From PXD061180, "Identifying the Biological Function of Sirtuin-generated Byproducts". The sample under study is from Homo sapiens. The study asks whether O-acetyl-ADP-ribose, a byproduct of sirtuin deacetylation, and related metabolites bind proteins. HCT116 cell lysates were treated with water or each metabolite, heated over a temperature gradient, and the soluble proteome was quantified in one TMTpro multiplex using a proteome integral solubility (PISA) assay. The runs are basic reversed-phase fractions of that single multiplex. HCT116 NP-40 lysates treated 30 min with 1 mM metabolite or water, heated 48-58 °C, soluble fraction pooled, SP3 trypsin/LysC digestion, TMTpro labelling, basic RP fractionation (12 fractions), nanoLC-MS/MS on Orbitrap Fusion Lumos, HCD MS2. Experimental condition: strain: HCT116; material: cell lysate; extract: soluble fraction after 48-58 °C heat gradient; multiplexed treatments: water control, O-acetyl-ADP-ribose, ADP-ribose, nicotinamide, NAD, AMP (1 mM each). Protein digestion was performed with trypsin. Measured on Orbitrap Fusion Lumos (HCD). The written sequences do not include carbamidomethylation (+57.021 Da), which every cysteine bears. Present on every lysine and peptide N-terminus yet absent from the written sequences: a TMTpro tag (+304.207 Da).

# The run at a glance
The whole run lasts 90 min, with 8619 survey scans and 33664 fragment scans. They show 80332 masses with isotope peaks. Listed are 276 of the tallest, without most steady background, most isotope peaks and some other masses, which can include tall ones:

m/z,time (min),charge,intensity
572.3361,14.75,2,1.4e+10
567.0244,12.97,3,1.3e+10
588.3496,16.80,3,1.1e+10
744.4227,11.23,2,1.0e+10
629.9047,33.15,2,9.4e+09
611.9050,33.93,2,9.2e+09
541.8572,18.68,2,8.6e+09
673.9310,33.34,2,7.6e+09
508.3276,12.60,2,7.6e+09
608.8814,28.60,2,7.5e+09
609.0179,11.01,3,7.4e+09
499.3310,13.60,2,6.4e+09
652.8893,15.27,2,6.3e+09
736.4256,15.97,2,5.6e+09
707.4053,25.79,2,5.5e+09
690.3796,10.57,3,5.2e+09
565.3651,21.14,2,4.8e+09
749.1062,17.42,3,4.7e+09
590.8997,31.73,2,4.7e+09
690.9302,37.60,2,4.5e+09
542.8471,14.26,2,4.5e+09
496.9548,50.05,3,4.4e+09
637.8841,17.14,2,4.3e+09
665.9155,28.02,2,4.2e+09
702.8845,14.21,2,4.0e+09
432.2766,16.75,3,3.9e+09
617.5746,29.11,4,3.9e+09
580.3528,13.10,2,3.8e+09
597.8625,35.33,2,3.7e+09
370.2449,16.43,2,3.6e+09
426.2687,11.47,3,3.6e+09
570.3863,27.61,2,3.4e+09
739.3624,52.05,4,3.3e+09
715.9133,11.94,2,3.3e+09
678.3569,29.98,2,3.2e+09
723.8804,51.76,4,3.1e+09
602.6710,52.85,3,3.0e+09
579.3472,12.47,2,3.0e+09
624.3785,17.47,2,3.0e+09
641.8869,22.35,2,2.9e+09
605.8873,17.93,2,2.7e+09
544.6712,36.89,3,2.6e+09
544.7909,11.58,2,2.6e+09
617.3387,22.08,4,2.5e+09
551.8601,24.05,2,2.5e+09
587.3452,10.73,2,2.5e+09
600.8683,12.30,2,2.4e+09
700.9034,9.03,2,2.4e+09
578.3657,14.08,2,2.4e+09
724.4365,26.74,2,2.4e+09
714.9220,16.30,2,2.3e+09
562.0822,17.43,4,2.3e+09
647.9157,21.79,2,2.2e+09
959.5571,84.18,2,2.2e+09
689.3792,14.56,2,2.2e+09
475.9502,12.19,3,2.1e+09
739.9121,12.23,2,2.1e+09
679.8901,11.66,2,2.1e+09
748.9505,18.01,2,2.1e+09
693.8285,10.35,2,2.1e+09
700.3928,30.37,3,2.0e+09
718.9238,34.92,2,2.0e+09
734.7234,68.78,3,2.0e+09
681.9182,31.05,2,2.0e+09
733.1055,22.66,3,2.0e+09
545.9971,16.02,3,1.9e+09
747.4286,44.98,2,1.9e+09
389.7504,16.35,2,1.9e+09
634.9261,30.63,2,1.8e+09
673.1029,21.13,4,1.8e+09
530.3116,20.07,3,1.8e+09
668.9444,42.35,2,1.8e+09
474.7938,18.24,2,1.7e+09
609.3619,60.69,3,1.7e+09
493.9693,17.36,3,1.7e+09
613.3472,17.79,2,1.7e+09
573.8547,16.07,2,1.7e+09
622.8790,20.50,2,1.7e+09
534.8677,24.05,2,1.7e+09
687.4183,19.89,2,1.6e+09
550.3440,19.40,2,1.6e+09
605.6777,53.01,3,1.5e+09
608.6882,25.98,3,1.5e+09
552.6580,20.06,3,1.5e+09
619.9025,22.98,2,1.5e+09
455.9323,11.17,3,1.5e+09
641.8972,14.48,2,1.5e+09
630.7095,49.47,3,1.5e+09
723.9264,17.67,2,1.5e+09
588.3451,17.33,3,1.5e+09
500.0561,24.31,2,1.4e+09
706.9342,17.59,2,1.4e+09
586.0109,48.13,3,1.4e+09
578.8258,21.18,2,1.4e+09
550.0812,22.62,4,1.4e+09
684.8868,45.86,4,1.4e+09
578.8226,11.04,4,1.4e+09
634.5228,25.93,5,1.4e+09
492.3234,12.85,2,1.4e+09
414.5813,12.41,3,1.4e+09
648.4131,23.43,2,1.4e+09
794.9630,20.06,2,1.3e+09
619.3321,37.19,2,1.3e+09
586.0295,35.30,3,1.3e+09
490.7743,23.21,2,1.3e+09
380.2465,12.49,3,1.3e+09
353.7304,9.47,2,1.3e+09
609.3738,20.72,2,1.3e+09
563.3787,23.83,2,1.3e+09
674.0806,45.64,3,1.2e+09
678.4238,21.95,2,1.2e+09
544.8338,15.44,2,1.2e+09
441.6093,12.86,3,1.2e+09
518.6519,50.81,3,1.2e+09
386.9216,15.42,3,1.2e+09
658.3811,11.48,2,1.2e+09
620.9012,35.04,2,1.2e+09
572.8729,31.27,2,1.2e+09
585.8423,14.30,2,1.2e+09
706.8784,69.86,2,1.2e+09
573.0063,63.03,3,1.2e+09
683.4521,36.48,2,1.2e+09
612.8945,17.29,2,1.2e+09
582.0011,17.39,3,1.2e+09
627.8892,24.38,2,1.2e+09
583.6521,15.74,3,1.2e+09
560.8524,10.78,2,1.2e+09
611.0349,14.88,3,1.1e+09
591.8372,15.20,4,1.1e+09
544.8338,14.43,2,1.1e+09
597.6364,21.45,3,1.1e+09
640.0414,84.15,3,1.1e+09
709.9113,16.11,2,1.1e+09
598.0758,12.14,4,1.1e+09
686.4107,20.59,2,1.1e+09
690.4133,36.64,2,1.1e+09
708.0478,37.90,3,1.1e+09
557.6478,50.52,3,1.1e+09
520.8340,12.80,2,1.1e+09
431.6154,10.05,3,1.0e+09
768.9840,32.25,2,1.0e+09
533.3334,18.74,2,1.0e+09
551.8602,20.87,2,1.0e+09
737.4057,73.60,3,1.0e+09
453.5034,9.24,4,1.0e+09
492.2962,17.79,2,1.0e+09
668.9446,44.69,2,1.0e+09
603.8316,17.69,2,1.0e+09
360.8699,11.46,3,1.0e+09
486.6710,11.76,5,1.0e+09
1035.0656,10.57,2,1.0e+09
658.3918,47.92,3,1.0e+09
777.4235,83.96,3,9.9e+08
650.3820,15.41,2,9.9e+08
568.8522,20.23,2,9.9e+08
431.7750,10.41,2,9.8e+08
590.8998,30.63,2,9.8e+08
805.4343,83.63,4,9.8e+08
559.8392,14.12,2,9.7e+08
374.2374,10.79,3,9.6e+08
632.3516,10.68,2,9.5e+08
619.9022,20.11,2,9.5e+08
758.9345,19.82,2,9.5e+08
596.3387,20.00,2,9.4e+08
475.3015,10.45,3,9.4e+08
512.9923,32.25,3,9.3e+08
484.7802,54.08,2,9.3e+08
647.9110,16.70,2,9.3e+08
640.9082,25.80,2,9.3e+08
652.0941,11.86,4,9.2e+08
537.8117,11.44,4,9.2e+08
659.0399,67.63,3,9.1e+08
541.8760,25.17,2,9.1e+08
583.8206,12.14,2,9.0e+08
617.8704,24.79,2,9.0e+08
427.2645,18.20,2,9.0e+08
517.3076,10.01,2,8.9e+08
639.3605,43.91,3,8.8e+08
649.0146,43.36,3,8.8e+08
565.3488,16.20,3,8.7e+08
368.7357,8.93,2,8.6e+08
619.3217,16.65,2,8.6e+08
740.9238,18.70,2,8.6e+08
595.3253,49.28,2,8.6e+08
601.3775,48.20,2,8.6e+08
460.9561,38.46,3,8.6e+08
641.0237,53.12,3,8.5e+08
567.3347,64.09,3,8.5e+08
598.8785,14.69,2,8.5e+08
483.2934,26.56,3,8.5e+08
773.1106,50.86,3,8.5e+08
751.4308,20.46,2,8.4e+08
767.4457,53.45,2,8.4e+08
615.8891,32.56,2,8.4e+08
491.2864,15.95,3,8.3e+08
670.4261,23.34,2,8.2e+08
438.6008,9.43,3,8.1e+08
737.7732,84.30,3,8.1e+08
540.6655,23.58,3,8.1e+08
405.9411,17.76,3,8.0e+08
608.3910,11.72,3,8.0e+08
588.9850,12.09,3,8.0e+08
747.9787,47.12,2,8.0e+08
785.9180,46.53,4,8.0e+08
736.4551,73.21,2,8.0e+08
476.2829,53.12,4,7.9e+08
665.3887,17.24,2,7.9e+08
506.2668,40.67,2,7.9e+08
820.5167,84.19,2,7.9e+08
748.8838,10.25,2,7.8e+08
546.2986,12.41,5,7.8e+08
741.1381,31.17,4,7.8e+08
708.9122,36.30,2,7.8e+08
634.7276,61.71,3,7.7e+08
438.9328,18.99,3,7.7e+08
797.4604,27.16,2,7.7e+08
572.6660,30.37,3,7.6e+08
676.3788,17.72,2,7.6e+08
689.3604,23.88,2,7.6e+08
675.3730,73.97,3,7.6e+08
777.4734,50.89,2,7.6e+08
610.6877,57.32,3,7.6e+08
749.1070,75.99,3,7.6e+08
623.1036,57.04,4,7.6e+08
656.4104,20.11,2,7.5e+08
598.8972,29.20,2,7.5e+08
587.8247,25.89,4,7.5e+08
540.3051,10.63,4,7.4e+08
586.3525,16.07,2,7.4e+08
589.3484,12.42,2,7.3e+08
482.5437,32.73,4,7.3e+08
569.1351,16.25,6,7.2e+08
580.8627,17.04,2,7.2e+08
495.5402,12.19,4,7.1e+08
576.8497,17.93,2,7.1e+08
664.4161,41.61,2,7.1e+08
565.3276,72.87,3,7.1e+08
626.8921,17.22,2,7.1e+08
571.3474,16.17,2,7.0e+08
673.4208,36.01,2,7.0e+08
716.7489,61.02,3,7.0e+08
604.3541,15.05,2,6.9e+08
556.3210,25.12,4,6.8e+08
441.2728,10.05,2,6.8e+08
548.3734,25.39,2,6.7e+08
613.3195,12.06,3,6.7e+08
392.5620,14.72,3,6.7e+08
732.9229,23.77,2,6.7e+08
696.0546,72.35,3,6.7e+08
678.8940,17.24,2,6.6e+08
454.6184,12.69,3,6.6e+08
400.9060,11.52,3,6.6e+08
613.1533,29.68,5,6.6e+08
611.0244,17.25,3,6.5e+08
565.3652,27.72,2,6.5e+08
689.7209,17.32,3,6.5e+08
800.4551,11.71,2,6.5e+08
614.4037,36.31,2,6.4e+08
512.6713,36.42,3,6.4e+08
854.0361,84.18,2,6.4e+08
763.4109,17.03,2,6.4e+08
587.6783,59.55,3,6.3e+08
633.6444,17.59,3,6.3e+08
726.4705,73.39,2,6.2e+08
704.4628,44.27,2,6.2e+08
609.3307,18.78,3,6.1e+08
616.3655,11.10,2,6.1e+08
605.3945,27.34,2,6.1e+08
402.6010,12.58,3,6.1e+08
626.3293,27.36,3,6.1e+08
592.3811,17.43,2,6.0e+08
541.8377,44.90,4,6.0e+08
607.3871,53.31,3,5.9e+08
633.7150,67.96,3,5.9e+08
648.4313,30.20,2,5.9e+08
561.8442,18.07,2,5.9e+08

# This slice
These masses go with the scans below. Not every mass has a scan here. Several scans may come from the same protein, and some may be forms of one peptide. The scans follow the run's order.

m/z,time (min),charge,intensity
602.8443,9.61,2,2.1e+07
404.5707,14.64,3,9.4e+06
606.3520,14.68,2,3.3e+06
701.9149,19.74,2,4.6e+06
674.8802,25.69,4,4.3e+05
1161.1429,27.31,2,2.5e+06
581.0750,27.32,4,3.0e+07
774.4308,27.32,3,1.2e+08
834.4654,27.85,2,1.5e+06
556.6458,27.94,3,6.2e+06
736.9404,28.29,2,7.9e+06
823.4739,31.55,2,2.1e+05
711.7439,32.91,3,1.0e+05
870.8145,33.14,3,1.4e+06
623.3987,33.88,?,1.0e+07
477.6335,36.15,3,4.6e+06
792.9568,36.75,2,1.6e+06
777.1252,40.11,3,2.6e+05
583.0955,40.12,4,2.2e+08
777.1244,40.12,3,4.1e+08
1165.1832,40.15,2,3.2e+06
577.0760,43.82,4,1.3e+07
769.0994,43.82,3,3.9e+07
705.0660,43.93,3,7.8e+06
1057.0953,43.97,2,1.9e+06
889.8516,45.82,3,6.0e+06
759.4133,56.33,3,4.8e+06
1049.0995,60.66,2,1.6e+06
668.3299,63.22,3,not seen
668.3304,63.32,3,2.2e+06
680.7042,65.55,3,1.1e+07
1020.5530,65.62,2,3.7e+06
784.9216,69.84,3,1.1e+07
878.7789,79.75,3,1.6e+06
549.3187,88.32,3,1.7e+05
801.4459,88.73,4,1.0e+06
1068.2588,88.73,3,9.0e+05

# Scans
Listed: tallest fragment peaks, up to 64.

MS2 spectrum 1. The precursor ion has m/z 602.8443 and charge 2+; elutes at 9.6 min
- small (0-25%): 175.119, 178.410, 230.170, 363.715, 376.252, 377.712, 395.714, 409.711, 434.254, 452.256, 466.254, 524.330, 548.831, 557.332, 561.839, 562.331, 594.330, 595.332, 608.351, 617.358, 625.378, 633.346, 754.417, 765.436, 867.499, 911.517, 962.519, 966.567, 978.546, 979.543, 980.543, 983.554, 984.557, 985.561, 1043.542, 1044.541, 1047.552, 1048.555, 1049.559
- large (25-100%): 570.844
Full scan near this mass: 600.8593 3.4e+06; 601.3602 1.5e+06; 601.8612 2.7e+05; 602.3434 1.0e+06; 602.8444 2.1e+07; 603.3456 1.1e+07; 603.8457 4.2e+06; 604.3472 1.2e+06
Peptide: AGM(+15.99)THIVR [90%]
From: Large ribosomal subunit protein uL3 (RPL3, P39023)
What each peak is: 175.119 y1+, 376.252 b1+, 409.711 b5++, 466.254 b6++, 524.330 y4+, 570.844 prec-CH4SO++, 594.330 prec-NH3++, 608.351 y5-NH3+, 617.358 b4-CH4SO+, 625.378 y5+, 754.417 b5-CH4SO+, 765.436 y7-CH4SO+, 867.499 b6-CH4SO+, 966.567 b7-CH4SO+

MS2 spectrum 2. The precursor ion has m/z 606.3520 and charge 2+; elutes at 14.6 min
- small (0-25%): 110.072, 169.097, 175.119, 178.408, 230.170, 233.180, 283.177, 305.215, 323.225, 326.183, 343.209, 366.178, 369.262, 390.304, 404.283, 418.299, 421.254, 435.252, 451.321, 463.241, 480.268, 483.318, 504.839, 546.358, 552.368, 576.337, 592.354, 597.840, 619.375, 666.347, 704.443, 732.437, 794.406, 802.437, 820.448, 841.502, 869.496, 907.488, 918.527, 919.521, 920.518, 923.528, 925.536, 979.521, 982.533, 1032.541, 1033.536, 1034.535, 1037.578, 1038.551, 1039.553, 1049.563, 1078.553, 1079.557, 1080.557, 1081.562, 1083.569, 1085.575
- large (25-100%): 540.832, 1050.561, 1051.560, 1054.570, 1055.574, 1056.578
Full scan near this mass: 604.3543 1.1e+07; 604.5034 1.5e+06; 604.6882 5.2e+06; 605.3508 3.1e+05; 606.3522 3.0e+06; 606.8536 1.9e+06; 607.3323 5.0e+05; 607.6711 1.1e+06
Peptide: IGAWHPAR [95%]
From: Large ribosomal subunit protein uL3 (RPL3, P39023) (or a close relative)
What each peak is: 110.072 imm H, 175.119 y1+, 305.215 tag ion, 326.183 y3-NH3+, 343.209 y3+, 390.304 a1+, 418.299 b1+, 435.252 b5++, 463.241 y4-NH3+, 480.268 y4+, 546.358 b3+, 597.840 prec-NH3++, 666.347 y5+, 704.443 a4+, 732.437 b4+, 794.406 y7+, 841.502 a5+, 869.496 b5+, 1037.578 b7+

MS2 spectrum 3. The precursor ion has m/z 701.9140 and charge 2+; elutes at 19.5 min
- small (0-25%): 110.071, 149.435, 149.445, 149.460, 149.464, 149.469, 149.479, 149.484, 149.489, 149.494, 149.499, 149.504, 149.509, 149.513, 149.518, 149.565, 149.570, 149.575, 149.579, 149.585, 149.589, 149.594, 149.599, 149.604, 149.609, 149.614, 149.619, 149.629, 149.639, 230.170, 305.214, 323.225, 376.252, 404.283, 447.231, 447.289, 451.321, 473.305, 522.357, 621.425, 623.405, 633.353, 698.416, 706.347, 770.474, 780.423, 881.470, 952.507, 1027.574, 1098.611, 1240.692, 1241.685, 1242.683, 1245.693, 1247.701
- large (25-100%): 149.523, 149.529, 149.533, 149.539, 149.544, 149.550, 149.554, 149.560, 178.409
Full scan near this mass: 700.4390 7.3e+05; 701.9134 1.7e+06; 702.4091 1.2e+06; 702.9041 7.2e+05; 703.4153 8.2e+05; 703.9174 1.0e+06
Peptide: AAADFTAK [85%]
From: Serine-threonine kinase receptor-associated protein (STRAP, Q9Y3F4)
What each peak is: 305.214 tag ion, 376.252 b1+, 447.289 b2+, 451.321 y1+, 522.357 y2+, 623.405 y3+, 633.353 b4+, 770.474 y4+, 780.423 b5+, 881.470 b6+, 952.507 b7+, 1027.574 y7+

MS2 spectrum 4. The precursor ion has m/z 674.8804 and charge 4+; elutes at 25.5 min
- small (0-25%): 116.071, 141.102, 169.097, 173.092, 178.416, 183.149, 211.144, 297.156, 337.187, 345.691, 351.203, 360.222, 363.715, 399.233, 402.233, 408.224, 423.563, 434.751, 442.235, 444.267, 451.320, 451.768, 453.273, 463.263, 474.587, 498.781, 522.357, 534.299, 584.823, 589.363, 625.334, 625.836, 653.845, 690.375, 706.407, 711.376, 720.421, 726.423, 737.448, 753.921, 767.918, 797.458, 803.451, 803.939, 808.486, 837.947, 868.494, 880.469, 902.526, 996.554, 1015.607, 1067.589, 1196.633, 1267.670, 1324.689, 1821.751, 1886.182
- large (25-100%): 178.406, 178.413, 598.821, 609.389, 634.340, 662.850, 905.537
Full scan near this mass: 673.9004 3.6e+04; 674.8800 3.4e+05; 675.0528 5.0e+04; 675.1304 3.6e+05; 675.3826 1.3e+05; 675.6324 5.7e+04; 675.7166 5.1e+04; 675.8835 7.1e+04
Peptide: QGVHAAGAAEAGPLASVPAQSAK [98%]
From: Zinc finger CCCH-type antiviral protein 1-like (ZC3HAV1L, Q96H79)
What each peak is: 141.102 int(PA-CO), 169.097 int(PA), 183.149 int(PL-CO), 211.144 int(PL), 297.156 int(PAQ), 360.222 y4-H2O++, 363.715 b4++, 399.233 b5++, 434.751 b6++, 444.267 y6-H2O++, 451.320 y1+, 453.273 y6++, 463.263 b7++, 498.781 b8++, 522.357 y2+, 534.299 b9++, 589.363 b3+, 598.821 b10++, 609.389 y3+, 625.334 b11-H2O++, 625.836 b11-H2O++ M+1, 634.340 b11++, 653.845 b12-H2O++, 662.850 b12++, 711.376 b13++, 720.421 y4-NH3+, 726.423 b4+, 737.448 y4+, 767.918 b14++, 797.458 b5+, 808.486 y5+, 837.947 b16-H2O++, 868.494 b6+, 905.537 y6+, 996.554 b8+, 1067.589 b9+, 1196.633 b10+, 1267.670 b11+, 1324.689 b12+

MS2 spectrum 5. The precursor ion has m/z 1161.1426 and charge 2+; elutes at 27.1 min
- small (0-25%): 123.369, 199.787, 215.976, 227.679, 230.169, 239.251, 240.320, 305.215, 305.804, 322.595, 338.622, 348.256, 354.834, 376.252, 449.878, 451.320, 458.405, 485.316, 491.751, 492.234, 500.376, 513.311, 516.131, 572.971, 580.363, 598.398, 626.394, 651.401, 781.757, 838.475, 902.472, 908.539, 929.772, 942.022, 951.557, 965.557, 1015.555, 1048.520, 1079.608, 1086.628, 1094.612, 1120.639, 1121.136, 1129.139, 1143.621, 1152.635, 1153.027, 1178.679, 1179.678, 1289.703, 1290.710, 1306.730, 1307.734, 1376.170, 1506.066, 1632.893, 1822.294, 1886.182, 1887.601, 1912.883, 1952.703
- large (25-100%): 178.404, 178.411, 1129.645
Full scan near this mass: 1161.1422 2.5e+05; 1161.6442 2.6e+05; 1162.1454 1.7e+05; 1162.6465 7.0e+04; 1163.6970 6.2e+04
Peptide: AHLM(+15.99)EIQVNGGTVAEK [99%]
From: Large ribosomal subunit protein uL3 (RPL3, P39023)
What each peak is: 305.215 tag ion, 348.256 a1+, 376.252 b1+, 451.320 y1+, 485.316 a2+, 513.311 b2+, 580.363 y2+, 598.398 a3+, 626.394 b3+, 651.401 y3+, 838.475 b5-CH4SO+, 902.472 b5+, 908.539 y6+, 951.557 b6-CH4SO+, 965.557 y7+, 1015.555 b6+, 1079.608 y8+, 1129.139 prec-CH4SO++, 1143.621 b7+, 1152.635 prec-NH3++, 1178.679 y9+, 1179.678 y9+ M+1, 1289.703 y10-NH3+, 1290.710 y10-NH3+ M+1, 1306.730 y10+, 1307.734 y10+ M+1

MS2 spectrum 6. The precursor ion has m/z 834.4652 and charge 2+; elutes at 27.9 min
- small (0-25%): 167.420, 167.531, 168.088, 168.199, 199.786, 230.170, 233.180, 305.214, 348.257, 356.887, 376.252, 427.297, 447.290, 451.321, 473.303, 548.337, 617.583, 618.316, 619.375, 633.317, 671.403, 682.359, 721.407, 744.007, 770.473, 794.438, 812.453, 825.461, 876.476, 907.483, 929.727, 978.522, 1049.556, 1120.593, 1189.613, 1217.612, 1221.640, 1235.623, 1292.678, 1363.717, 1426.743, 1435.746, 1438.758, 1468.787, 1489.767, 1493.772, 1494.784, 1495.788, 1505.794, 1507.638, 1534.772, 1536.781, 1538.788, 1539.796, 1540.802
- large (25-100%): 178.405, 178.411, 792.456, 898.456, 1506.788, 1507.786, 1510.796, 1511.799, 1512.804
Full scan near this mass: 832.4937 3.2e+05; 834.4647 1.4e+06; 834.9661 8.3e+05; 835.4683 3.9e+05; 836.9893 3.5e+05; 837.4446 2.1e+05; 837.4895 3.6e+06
Against scan 3, this peptide measures about 265.10 Da heavier. Recurring here: scan 3's b1+, b2+, y1+ and y4+. Moved by the same mass: scan 3's b4+ to 898.456 (b7+ here), b7+ to 1217.612 (b10+ here), y7+ to 1292.678 (y10+ here).
Peptide: AATAAADFTAK, carrying a sodium ion in place of a proton (+21.982 Da) at an undetermined site [90%]
From: Serine-threonine kinase receptor-associated protein (STRAP, Q9Y3F4)
What each peak is: 305.214 tag ion, 348.257 a1+, 376.252 b1+, 447.290 b2+, 451.321 y1+, 548.337 b3+, 619.375 b4+, 770.473 y4+, 825.461 prec-H2O++, 898.456 b7+, 907.483 y5+, 978.522 y6+, 1049.556 y7+, 1120.593 y8+, 1189.613 a10+, 1217.612 b10+, 1221.640 y9+, 1292.678 y10+

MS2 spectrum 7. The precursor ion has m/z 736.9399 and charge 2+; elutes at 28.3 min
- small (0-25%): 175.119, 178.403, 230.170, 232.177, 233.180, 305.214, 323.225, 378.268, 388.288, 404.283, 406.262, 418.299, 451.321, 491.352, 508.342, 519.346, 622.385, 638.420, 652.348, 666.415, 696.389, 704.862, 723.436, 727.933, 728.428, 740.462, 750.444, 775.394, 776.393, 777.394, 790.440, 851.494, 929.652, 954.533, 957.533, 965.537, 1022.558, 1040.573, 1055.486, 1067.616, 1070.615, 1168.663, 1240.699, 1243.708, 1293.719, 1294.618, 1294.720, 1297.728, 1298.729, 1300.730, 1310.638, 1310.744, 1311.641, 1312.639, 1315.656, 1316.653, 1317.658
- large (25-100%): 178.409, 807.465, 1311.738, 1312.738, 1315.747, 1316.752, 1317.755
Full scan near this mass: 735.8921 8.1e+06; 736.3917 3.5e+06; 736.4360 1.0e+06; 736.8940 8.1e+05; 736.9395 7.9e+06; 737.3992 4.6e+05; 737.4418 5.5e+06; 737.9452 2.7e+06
Peptide: TLFGQNGK [99%]
From: Nuclear pore complex protein Nup88 (NUP88, Q99567)
What each peak is: 305.214 tag ion, 378.268 a1+, 406.262 b1+, 451.321 y1+, 491.352 a2+, 508.342 y2+, 519.346 b2+, 622.385 y3+, 638.420 a3+, 666.415 b3+, 723.436 b4+, 727.933 prec-H2O++, 728.428 prec-NH3++, 750.444 y4+, 790.440 y5-NH3+, 807.465 y5+, 851.494 b5+, 954.533 y6+, 965.537 b6+, 1022.558 b7+, 1067.616 y7+

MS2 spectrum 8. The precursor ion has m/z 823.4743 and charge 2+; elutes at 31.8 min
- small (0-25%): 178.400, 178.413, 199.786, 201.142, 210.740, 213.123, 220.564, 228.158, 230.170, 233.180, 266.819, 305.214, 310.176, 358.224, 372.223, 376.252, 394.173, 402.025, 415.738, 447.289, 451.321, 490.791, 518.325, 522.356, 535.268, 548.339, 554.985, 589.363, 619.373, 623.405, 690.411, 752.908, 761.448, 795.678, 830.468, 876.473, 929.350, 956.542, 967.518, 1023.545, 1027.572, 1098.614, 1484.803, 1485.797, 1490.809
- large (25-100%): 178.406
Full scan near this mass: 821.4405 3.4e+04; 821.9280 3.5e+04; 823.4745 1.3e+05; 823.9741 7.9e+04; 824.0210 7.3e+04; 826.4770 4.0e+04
Against scan 6, the neutral mass is about 21.98 Da lighter. Recurring here: that scan's b1+, b2+, b3+, b4+ and y1+. Moved by the same mass: scan 6's b7+ to 876.473, y6+ to 956.542, y7+ to 1027.572, y8+ to 1098.614.
Peptide: AATAAADFTAK [99%]
From: Serine-threonine kinase receptor-associated protein (STRAP, Q9Y3F4)
What each peak is: 305.214 tag ion, 376.252 b1+, 447.289 b2+, 451.321 y1+, 522.356 y2+, 548.339 b3+, 619.373 b4+, 623.405 y3+, 690.411 b5+, 761.448 b6+, 876.473 b7+, 956.542 y6+, 1023.545 b8+, 1027.572 y7+, 1098.614 y8+

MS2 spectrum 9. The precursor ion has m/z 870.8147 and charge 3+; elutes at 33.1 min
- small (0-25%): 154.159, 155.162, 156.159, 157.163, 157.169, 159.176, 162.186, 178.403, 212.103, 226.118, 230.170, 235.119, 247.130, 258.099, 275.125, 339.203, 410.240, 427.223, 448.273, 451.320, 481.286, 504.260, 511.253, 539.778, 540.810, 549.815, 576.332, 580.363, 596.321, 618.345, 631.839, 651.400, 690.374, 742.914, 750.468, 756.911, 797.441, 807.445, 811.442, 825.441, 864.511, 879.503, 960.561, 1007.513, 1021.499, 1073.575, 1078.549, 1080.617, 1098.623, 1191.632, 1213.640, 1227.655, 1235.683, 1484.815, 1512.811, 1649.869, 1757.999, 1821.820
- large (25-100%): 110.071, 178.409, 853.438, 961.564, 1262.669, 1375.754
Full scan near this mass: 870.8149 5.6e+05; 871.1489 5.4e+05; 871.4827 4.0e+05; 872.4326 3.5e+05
Peptide: unassigned

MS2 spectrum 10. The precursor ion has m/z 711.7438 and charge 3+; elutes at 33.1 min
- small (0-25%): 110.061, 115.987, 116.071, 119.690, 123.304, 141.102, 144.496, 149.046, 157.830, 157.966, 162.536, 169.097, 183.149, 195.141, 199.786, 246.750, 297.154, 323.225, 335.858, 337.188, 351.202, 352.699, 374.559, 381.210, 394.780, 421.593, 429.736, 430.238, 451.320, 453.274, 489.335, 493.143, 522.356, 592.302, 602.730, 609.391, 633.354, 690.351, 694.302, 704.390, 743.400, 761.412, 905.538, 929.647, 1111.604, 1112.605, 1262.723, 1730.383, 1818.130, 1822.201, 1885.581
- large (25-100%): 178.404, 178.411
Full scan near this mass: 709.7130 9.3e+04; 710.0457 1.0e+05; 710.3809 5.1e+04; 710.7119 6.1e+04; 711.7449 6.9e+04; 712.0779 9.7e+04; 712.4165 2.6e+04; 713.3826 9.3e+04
Relative to scan 4, the neutral mass is about 563.28 Da lighter. Recurring here: scan 4's y1+, y2+, y3+, y6+ and y6++. Shifted by that mass: that scan's b10+ to 633.354 (b4+ here), b11+ to 704.390 (b5+ here), b12+ to 761.412 (b6+ here).
Peptide: GAAEAGPLASVPAQSAK [90%]
From: Zinc finger CCCH-type antiviral protein 1-like (ZC3HAV1L, Q96H79)
What each peak is: 297.154 int(PAQ), 451.320 y1+, 453.274 y6++, 522.356 y2+, 609.391 y3+, 633.354 b4+, 704.390 b5+, 743.400 b6-H2O+, 761.412 b6+, 905.538 y6+, 1111.604 b10-H2O+, 1112.605 b10-H2O+ M+1

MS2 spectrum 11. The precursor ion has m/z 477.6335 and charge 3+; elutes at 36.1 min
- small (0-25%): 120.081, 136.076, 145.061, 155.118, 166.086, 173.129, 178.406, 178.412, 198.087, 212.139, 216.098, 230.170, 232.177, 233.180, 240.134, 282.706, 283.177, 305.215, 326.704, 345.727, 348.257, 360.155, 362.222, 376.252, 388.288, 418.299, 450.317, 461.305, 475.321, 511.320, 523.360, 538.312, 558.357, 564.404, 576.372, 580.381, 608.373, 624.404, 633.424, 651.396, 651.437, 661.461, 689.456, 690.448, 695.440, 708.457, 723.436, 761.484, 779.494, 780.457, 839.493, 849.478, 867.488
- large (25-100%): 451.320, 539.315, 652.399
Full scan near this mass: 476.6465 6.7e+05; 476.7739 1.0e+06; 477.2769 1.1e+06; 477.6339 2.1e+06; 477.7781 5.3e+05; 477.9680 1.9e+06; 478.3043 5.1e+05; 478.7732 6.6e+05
Peptide: AYLAGSIK [99%]
From: DENN domain-containing protein 10 (DENND10, Q8TCE6)
What each peak is: 136.076 imm Y, 145.061 int(GS), 198.087 int(AGS-H2O), 216.098 int(AGS), 282.706 y2++, 305.215 tag ion, 345.727 y4-H2O++, 348.257 a1+, 376.252 b1+, 451.320 y1+, 511.320 a2+, 539.315 b2+, 564.404 y2+, 624.404 a3+, 633.424 y3-H2O+, 651.437 y3+, 652.399 b3+, 690.448 y4-H2O+, 695.440 a4+, 708.457 y4+, 723.436 b4+, 761.484 y5-H2O+, 779.494 y5+, 780.457 b5+, 839.493 a6+, 849.478 b6-H2O+, 867.488 b6+

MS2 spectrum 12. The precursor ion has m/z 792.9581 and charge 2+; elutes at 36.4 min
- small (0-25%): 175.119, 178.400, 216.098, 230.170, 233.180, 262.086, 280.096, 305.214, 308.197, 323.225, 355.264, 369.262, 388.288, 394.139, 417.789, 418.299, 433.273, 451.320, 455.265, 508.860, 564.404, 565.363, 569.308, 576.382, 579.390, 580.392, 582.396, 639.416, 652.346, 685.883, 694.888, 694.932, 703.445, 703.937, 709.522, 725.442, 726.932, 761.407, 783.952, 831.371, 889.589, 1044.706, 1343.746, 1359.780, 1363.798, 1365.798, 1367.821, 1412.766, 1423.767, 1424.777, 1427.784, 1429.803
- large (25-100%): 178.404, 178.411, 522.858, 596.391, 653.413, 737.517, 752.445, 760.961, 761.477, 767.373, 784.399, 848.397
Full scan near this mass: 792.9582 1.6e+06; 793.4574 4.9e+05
Peptide: KPPLFNM(+15.99)N [98%]
From: Serine/threonine-protein kinase TAO1 (TAOK1, Q7L7X3) (or a close relative)
What each peak is: 216.098 y2-CH4SO+, 262.086 y2-H2O+, 280.096 y2+, 305.214 tag ion, 308.197 int(PPL), 394.139 y3+, 455.265 int(PPLF), 522.858 b4++, 569.308 int(PPLFN), 596.391 b5++, 653.413 b6++, 709.522 a1+, 726.932 b7++, 737.517 b1+, 760.961 prec-CH4SO++, 783.952 prec-H2O++, 784.399 y7-CH4SO+, 831.371 y7-NH3+, 848.397 y7+, 1044.706 b4+

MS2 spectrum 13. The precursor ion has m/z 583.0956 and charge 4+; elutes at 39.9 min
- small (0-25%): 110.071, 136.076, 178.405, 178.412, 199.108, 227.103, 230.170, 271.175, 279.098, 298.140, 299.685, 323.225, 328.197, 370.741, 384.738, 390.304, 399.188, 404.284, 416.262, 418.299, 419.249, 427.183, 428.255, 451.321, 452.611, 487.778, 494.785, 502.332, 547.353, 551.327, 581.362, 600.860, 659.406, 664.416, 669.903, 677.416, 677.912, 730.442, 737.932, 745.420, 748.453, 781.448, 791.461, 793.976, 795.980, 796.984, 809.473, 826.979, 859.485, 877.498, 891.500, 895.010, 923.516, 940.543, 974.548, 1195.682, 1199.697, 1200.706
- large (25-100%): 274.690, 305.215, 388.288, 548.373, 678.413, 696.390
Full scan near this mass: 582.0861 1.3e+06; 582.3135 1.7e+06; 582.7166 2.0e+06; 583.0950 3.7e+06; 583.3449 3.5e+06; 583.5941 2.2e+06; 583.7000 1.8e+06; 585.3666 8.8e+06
Peptide: IYDLNKPEAEPK [99%]
From: Serine-threonine kinase receptor-associated protein (STRAP, Q9Y3F4)
What each peak is: 136.076 imm Y, 199.108 int(PE-CO), 227.103 int(PE), 274.690 y2++, 279.098 int(YD), 298.140 int(PEA), 305.215 tag ion, 390.304 a1+, 418.299 b1+, 427.183 int(PEAE), 451.321 y1+, 487.778 y6++, 547.353 int(NK), 548.373 y2+, 581.362 b2+, 659.406 y3-H2O+, 669.903 b6-NH3++, 677.416 y3+, 678.413 b6++, 696.390 b3+, 730.442 y4-H2O+, 748.453 y4+, 791.461 b8++, 809.473 b4+, 826.979 b9++, 859.485 y5-H2O+, 877.498 y5+, 891.500 b10++, 923.516 b5+, 974.548 y6+

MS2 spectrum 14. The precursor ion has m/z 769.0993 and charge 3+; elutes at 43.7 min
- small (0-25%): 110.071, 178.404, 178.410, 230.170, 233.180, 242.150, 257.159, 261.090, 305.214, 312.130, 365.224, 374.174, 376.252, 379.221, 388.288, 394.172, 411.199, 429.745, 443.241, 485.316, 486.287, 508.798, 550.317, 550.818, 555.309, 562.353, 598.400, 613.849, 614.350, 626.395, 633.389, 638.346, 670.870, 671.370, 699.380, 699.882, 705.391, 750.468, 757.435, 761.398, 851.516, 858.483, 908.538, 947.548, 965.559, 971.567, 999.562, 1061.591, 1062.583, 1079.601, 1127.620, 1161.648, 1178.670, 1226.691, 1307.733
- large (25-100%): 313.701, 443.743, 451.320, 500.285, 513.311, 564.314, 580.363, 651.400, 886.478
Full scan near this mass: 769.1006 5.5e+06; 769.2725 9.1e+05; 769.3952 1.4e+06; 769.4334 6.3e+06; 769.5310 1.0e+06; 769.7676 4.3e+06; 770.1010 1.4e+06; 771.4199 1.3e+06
Compared with scan 5, the neutral mass is about 15.99 Da lighter. Recurring here: that scan's b3+, y1+, y2+, y3+, y6+, y7+, y8+ and y9+. Moved by the same mass: that scan's b5+ to 886.478, b6+ to 999.562, b7+ to 1127.620.
Peptide: AHLMEIQVNGGTVAEK [99%]
From: Large ribosomal subunit protein uL3 (RPL3, P39023)
What each peak is: 110.071 imm H, 242.150 int(IQ), 257.159 b2++, 261.090 int(ME), 305.214 tag ion, 313.701 b3++, 374.174 int(LME), 376.252 b1+, 379.221 b4++, 443.743 b5++, 451.320 y1+, 485.316 a2+, 500.285 b6++, 513.311 b2+, 555.309 b7-H2O++, 562.353 y2-H2O+, 564.314 b7++, 580.363 y2+, 598.400 a3+, 613.849 b8++, 614.350 b8++ M+1, 626.395 b3+, 633.389 y3-H2O+, 651.400 y3+, 670.870 b9++, 671.370 b9++ M+1, 699.380 b10++, 699.882 b10++ M+1, 750.468 y4+, 757.435 b4+, 851.516 y5+, 858.483 a5+, 886.478 b5+, 908.538 y6+, 947.548 y7-H2O+, 965.559 y7+, 971.567 a6+, 999.562 b6+, 1061.591 y8-H2O+, 1062.583 y8-NH3+, 1079.601 y8+, 1127.620 b7+, 1161.648 y9-NH3+, 1178.670 y9+, 1226.691 b8+

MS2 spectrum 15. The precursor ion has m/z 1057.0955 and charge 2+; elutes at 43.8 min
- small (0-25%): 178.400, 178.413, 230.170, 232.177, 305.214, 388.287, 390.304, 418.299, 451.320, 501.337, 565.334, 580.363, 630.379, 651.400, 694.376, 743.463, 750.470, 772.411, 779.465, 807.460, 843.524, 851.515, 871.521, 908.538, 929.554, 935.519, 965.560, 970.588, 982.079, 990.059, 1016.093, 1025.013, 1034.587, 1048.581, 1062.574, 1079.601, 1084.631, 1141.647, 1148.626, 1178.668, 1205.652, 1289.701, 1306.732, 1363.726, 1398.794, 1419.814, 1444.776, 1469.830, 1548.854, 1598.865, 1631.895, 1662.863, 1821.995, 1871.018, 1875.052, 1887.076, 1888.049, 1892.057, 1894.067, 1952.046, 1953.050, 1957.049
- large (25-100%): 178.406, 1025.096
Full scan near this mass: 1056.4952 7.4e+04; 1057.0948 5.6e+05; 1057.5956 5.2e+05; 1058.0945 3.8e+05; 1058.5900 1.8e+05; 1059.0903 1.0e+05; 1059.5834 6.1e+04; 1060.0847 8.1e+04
Compared with scan 5, this peptide measures about 208.09 Da lighter. Recurring here: that scan's y1+, y2+, y3+, y6+, y7+, y8+, y9+ and y10+. Moved by the same mass: scan 5's b3+ to 418.299 (b1+ here), b5+ to 694.376 (b3+ here), b6+ to 807.460 (b4+ here), b7+ to 935.519 (b5+ here).
Peptide: LM(+15.99)EIQVNGGTVAEK [99%]
From: Large ribosomal subunit protein uL3 (RPL3, P39023)
What each peak is: 305.214 tag ion, 390.304 a1+, 418.299 b1+, 451.320 y1+, 501.337 b2-CH4SO+, 565.334 b2+, 580.363 y2+, 630.379 b3-CH4SO+, 651.400 y3+, 694.376 b3+, 743.463 b4-CH4SO+, 750.470 y4+, 779.465 a4+, 807.460 b4+, 851.515 y5+, 871.521 b5-CH4SO+, 908.538 y6+, 935.519 b5+, 965.560 y7+, 970.588 b6-CH4SO+, 1025.096 prec-CH4SO++, 1034.587 b6+, 1048.581 prec-NH3++, 1062.574 y8-NH3+, 1079.601 y8+, 1084.631 b7-CH4SO+, 1141.647 b8-CH4SO+, 1148.626 b7+, 1178.668 y9+, 1205.652 b8+, 1289.701 y10-NH3+, 1306.732 y10+, 1363.726 b10+, 1398.794 b11-CH4SO+, 1419.814 y11+, 1444.776 b11-H2O+, 1469.830 b12-CH4SO+, 1548.854 y12+, 1598.865 b13-CH4SO+, 1631.895 y13-CH4SO+, 1662.863 b13+

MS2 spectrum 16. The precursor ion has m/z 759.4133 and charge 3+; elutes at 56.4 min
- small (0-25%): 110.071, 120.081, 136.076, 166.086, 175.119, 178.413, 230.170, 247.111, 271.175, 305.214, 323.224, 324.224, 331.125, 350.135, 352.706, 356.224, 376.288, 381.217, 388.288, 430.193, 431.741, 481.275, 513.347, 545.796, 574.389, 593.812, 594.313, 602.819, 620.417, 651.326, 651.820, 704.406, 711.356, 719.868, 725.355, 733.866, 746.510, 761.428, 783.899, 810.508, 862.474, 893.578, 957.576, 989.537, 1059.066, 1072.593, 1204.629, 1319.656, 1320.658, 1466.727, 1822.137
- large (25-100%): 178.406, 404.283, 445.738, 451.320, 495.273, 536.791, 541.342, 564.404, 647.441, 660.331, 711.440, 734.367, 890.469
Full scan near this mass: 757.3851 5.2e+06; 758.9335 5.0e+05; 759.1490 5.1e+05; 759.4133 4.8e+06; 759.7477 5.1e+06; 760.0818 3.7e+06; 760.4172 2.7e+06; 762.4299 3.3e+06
Peptide: VHYGEVTNDFVM(+15.99)LK [99%]
From: Large ribosomal subunit protein uL3 (RPL3, P39023)
What each peak is: 110.071 imm H, 120.081 imm F, 136.076 imm Y, 247.111 int(VM(+15.99)), 271.175 b2++, 305.214 tag ion, 324.224 y3-CH4SO++, 331.125 int(TND), 350.135 int(YGE), 352.706 b3++, 356.224 y3++, 376.288 a1+, 381.217 b4++, 404.283 b1+, 430.193 int(VTND), 445.738 b5++, 451.320 y1+, 495.273 b6++, 513.347 a2+, 536.791 b7-H2O++, 541.342 b2+, 545.796 b7++, 564.404 y2+, 593.812 b8-H2O++, 594.313 b8-H2O++ M+1, 602.819 b8++, 647.441 y3-CH4SO+, 651.326 b9-H2O++, 651.820 b9-NH3++, 660.331 b9++, 704.406 b3+, 711.440 y3+, 725.355 b10-NH3++, 733.866 b10++, 746.510 y4-CH4SO+, 761.428 b4+, 810.508 y4+, 862.474 a5+, 890.469 b5+, 893.578 y5-CH4SO+, 957.576 y5+, 989.537 b6+, 1204.629 b8+, 1319.656 b9+, 1320.658 b9+ M+1, 1466.727 b10+

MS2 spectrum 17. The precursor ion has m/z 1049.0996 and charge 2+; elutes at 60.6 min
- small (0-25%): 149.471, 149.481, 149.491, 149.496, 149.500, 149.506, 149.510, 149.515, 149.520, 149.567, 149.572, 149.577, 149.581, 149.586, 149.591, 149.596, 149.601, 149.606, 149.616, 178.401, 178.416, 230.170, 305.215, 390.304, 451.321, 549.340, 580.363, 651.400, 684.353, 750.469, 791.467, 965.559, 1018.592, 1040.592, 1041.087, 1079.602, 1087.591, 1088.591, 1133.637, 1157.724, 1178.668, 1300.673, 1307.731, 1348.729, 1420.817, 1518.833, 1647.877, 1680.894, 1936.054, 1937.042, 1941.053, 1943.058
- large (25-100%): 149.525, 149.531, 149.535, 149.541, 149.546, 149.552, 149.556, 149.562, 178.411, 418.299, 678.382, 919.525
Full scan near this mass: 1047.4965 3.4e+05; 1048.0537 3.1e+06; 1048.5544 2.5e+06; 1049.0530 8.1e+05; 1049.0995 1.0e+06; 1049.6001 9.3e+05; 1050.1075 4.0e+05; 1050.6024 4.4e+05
Against scan 15, the neutral mass is about 15.99 Da lighter. The peaks in common include scan 15's b1+, y1+, y2+, y3+, y4+, y7+, y8+ and y9+. Shifted by that mass: scan 15's b2+ to 549.340, b3+ to 678.382, b4+ to 791.467, b5+ to 919.525, b6+ to 1018.592.
Peptide: LMEIQVNGGTVAEK [99%]
From: Large ribosomal subunit protein uL3 (RPL3, P39023)
What each peak is: 305.215 tag ion, 390.304 a1+, 418.299 b1+, 451.321 y1+, 549.340 b2+, 580.363 y2+, 651.400 y3+, 678.382 b3+, 750.469 y4+, 791.467 b4+, 919.525 b5+, 965.559 y7+, 1018.592 b6+, 1040.592 prec-NH3++, 1041.087 prec-NH3++ M+1, 1079.602 y8+, 1178.668 y9+

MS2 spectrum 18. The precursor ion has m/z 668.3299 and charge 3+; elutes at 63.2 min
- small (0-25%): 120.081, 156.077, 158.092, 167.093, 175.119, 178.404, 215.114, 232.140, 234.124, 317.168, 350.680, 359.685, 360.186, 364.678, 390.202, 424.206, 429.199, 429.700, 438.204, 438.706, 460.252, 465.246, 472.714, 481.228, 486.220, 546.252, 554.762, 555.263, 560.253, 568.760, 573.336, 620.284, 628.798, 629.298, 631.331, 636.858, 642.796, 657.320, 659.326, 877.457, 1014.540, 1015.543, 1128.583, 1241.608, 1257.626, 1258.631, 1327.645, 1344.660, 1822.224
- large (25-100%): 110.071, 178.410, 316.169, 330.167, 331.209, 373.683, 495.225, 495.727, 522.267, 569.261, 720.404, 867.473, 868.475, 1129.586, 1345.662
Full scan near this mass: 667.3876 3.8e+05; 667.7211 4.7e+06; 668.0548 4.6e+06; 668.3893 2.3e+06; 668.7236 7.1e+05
Peptide: CGHSENFFFIEVGR [99%]
From: Insulin receptor substrate 1 (IRS1, P35568)
What each peak is: 110.071 imm H, 120.081 imm F, 158.092 y1-NH3+, 175.119 y1+, 215.114 y2-NH3+, 232.140 y2+, 330.167 b3++, 331.209 y3+, 364.678 b4-H2O++, 373.683 b4++, 390.202 int(FIE), 429.199 b5-H2O++, 438.204 b5++, 460.252 y4+, 465.246 b1+, 486.220 b6-H2O++, 495.225 b6++, 495.727 b6++ M+1, 522.267 b2+, 568.760 b7++, 573.336 y5+, 631.331 a3+, 659.326 b3+, 720.404 y6+, 867.473 y7+, 1014.540 y8+, 1128.583 y9+, 1257.626 y10+, 1344.660 y11+

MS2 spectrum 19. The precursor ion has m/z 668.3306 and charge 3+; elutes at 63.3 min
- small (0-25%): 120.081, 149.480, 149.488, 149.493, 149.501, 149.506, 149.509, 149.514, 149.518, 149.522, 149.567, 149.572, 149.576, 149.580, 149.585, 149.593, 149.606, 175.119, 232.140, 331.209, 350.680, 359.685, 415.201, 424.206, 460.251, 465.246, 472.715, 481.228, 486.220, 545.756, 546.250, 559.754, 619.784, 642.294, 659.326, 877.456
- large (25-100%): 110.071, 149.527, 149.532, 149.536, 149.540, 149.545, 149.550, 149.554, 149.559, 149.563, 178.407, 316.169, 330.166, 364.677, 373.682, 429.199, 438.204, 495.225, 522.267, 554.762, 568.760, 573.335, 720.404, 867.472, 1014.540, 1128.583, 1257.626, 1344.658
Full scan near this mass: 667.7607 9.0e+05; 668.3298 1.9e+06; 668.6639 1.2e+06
Same precursor as scan 18 and at about the same time. Shared peaks include that scan's y4+, y5+, y6+, y7+, y8+, y9+, y10+ and y11+.
Peptide: CGHSENFFFIEVGR [99%]
From: Insulin receptor substrate 1 (IRS1, P35568)
What each peak is: 110.071 imm H, 120.081 imm F, 175.119 y1+, 232.140 y2+, 330.166 b3++, 331.209 y3+, 364.677 b4-H2O++, 373.682 b4++, 429.199 b5-H2O++, 438.204 b5++, 460.251 y4+, 465.246 b1+, 486.220 b6-H2O++, 495.225 b6++, 522.267 b2+, 559.754 b7-H2O++, 568.760 b7++, 573.335 y5+, 642.294 b8++, 659.326 b3+, 720.404 y6+, 867.472 y7+, 1014.540 y8+, 1128.583 y9+, 1257.626 y10+, 1344.658 y11+

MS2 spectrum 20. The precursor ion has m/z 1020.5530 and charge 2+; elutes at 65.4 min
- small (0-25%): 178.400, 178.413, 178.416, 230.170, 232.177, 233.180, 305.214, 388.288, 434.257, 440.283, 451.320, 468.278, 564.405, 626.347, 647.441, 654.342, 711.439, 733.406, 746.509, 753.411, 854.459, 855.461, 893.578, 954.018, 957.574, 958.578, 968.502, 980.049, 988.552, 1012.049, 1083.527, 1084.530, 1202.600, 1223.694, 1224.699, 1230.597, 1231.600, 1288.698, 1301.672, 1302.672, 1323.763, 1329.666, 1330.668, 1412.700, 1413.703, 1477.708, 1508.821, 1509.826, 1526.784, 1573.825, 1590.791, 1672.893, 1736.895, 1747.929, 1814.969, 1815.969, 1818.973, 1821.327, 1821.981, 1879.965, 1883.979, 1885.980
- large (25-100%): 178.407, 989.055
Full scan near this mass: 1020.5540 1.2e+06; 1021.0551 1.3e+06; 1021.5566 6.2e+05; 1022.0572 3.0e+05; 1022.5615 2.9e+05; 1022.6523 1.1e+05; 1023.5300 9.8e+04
Relative to scan 16, this peptide measures about 236.13 Da lighter. Recurring here: scan 16's y1+, y2+, y3+ and y5+. Moved by the same mass: scan 16's b3+ to 468.278 (b1+ here), b5+ to 654.342 (b3+ here), b6+ to 753.411 (b4+ here), b8+ to 968.502 (b6+ here), b9+ to 1083.527 (b7+ here).
Peptide: YGEVTNDFVM(+15.99)LK [99%]
From: Large ribosomal subunit protein uL3 (RPL3, P39023)
What each peak is: 305.214 tag ion, 440.283 a1+, 451.320 y1+, 468.278 b1+, 564.405 y2+, 626.347 a3+, 647.441 y3-CH4SO+, 654.342 b3+, 711.439 y3+, 746.509 y4-CH4SO+, 753.411 b4+, 854.459 b5+, 855.461 b5+ M+1, 893.578 y5-CH4SO+, 957.574 y5+, 958.578 y5+ M+1, 968.502 b6+, 988.552 prec-CH4SO++, 1012.049 prec-NH3++, 1083.527 b7+, 1084.530 b7+ M+1, 1202.600 a8+, 1223.694 y8-CH4SO+, 1230.597 b8+, 1231.600 b8+ M+1, 1301.672 a9+, 1302.672 a9+ M+1, 1329.666 b9+, 1412.700 b10-CH4SO+, 1413.703 b10-CH4SO+ M+1, 1508.821 y11-CH4SO+, 1509.826 y11-CH4SO+ M+1

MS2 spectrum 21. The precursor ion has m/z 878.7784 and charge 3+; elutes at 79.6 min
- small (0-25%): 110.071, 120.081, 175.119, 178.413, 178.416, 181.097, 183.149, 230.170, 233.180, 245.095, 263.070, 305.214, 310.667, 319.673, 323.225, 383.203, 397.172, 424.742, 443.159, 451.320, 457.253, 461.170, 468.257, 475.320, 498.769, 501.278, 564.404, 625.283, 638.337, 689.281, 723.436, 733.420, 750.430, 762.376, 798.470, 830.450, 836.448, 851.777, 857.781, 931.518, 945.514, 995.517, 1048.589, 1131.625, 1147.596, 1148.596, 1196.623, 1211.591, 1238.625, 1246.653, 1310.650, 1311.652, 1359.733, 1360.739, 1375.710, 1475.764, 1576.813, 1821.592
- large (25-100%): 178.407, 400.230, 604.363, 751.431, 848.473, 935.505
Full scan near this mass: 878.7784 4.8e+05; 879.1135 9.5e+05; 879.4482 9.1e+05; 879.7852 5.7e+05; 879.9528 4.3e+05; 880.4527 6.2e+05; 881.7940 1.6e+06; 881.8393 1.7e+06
Peptide: GLEFPM(+15.99)TDLDM(+15.99)LSPIHTPQR [99%]
From: Target of Myb1 membrane trafficking protein (TOM1, O60784)
What each peak is: 110.071 imm H, 120.081 imm F, 175.119 y1+, 245.095 int(PM(+15.99)), 263.070 int(DM(+15.99)), 305.214 tag ion, 310.667 y5-H2O++, 319.673 y5++, 383.203 y3-NH3+, 400.230 y3+, 424.742 y7++, 461.170 int(PM(+15.99)TD), 468.257 y8++, 475.320 b2+, 501.278 y4+, 604.363 b3+, 638.337 y5+, 689.281 int(PM(+15.99)TDLD), 723.436 a4+, 733.420 b4-H2O+, 751.431 b4+, 931.518 b6-CH4SO+, 935.505 y8+, 995.517 b6+, 1048.589 y9+, 1131.625 y10-CH4SO+, 1147.596 b8-CH4SO+, 1148.596 b8-CH4SO+ M+1, 1211.591 b8+, 1246.653 y11-CH4SO+, 1310.650 y11+, 1311.652 y11+ M+1, 1359.733 y12-CH4SO+, 1360.739 y12-CH4SO+ M+1, 1375.710 b10-CH4SO+

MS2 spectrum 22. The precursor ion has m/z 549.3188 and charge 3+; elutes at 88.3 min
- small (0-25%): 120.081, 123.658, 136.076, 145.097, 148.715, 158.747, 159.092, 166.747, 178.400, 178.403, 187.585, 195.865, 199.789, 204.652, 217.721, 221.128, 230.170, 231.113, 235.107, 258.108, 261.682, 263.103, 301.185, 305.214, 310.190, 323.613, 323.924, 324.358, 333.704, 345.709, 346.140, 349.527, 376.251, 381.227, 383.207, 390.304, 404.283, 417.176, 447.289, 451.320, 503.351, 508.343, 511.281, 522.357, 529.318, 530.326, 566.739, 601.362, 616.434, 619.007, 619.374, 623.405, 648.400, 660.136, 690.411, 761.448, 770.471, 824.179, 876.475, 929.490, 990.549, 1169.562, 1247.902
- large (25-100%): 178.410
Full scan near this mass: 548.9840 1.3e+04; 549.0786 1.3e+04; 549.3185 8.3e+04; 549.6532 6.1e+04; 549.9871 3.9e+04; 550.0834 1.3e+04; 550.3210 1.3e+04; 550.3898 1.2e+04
The same neutral mass as scan 8, at another charge, but 56 min later. Recurring here: that scan's b2+, b4+, b5+, b6+, b7+, y1+, y2+ and y3+.
Peptide: AATAAADFTAK [99%]
From: Serine-threonine kinase receptor-associated protein (STRAP, Q9Y3F4)
What each peak is: 120.081 imm F, 235.107 int(DF-CO), 258.108 int(AAD), 261.682 y2++, 263.103 int(DF), 305.214 tag ion, 376.251 b1+, 447.289 b2+, 451.320 y1+, 522.357 y2+, 530.326 b3-H2O+, 601.362 b4-H2O+, 619.374 b4+, 623.405 y3+, 690.411 b5+, 761.448 b6+, 770.471 y4+, 876.475 b7+

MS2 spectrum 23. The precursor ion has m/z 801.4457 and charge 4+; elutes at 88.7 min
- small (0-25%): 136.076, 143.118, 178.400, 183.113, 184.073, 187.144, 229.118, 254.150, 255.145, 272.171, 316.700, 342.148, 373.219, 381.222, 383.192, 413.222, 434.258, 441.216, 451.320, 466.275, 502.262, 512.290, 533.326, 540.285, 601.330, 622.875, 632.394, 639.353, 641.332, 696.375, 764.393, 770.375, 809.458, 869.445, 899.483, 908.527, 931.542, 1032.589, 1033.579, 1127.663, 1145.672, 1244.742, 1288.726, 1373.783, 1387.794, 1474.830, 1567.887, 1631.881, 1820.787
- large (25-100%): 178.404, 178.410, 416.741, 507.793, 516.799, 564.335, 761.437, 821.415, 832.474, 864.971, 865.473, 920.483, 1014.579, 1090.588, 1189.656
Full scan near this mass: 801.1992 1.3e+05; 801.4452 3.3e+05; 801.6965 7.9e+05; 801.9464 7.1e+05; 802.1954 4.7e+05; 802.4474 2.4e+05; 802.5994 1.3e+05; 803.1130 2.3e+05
Peptide: EVVEAVTIVETPPM(+15.99)VVVGIVGYVETPR [99%]
From: Large ribosomal subunit protein uL3 (RPL3, P39023)
What each peak is: 136.076 imm Y, 229.118 int(VE), 255.145 y2-NH3+, 272.171 y2+, 342.148 int(PPM(+15.99)), 373.219 y3+, 434.258 b1+, 441.216 int(PPM(+15.99)V), 502.262 y4+, 533.326 b2+, 540.285 int(PPM(+15.99)VV), 601.330 y5+, 632.394 b3+, 639.353 int(PPM(+15.99)VVV), 761.437 b4+, 764.393 y6+, 821.415 y7+, 832.474 b5+, 864.971 y16++, 865.473 y16++ M+1, 920.483 y8+, 931.542 b6+, 1014.579 b7-H2O+, 1032.589 b7+, 1090.588 y10+, 1127.663 b8-H2O+, 1145.672 b8+, 1189.656 y11+, 1244.742 b9+, 1288.726 y12+, 1373.783 b10+, 1387.794 y13+, 1474.830 b11+, 1567.887 y15-CH4SO+, 1631.881 y15+

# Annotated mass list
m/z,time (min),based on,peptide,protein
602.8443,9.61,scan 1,AGM(+15.99)THIVR,RPL3
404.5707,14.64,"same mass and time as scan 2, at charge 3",IGAWHPAR,RPL3 (or a close relative)
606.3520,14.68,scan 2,IGAWHPAR,RPL3 (or a close relative)
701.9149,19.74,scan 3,AAADFTAK,STRAP
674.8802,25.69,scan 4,QGVHAAGAAEAGPLASVPAQSAK,ZC3HAV1L
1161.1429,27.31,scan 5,AHLM(+15.99)EIQVNGGTVAEK,RPL3
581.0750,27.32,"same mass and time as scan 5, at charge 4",AHLM(+15.99)EIQVNGGTVAEK,RPL3
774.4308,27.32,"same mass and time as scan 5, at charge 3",AHLM(+15.99)EIQVNGGTVAEK,RPL3
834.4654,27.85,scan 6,"AATAAADFTAK, carrying a sodium ion in place of a proton (+21.982 Da) at an undetermined site",STRAP
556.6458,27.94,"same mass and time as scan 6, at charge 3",AATAAADFTAK with a sodium ion in place of a proton (+21.982 Da); the site is not settled,STRAP
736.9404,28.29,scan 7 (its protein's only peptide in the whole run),TLFGQNGK,NUP88 (rests on one peptide)
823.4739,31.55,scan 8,AATAAADFTAK,STRAP
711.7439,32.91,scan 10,GAAEAGPLASVPAQSAK,ZC3HAV1L
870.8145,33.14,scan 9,no label,-
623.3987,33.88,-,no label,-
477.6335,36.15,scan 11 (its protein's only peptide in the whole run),AYLAGSIK,DENND10 (rests on one peptide)
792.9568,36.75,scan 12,KPPLFNM(+15.99)N,TAOK1 (or a close relative)
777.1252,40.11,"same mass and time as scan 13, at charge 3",IYDLNKPEAEPK,STRAP
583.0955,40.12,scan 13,IYDLNKPEAEPK,STRAP
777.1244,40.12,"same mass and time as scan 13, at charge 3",IYDLNKPEAEPK,STRAP
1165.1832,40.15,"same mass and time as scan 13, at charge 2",IYDLNKPEAEPK,STRAP
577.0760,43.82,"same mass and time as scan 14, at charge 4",AHLMEIQVNGGTVAEK,RPL3
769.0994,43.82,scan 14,AHLMEIQVNGGTVAEK,RPL3
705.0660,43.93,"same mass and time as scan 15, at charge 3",LM(+15.99)EIQVNGGTVAEK,RPL3
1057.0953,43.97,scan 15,LM(+15.99)EIQVNGGTVAEK,RPL3
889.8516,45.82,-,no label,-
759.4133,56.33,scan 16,VHYGEVTNDFVM(+15.99)LK,RPL3
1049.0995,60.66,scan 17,LMEIQVNGGTVAEK,RPL3
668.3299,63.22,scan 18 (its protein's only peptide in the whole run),CGHSENFFFIEVGR,IRS1 (rests on one peptide)
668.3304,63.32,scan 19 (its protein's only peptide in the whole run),CGHSENFFFIEVGR,IRS1 (rests on one peptide)
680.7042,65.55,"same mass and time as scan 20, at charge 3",YGEVTNDFVM(+15.99)LK,RPL3
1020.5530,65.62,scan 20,YGEVTNDFVM(+15.99)LK,RPL3
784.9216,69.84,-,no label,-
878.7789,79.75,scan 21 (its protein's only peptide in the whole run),GLEFPM(+15.99)TDLDM(+15.99)LSPIHTPQR,TOM1 (rests on one peptide)
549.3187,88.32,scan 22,AATAAADFTAK,STRAP
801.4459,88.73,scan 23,EVVEAVTIVETPPM(+15.99)VVVGIVGYVETPR,RPL3
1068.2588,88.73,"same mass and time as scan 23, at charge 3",EVVEAVTIVETPPM(+15.99)VVVGIVGYVETPR,RPL3

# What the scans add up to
- Scans 1, 2, 5, 14, 15, 16, 17, 20 and 23: 7 peptides of Large ribosomal subunit protein uL3 (RPL3, P39023). These scans cover residues 51-58, 71-97, 178-193, 254-261 and 321-334 of its 403 residues. 1 of the peptides could also come from a close relative.
- Scans 3, 6, 8, 13 and 22: 3 peptides of Serine-threonine kinase receptor-associated protein (STRAP, Q9Y3F4). These scans cover residues 74-84 and 126-137 of its 350 residues.
- Scans 4 and 10: 2 peptides of Zinc finger CCCH-type antiviral protein 1-like (ZC3HAV1L, Q96H79). These scans cover residues 269-291 of its 300 residues.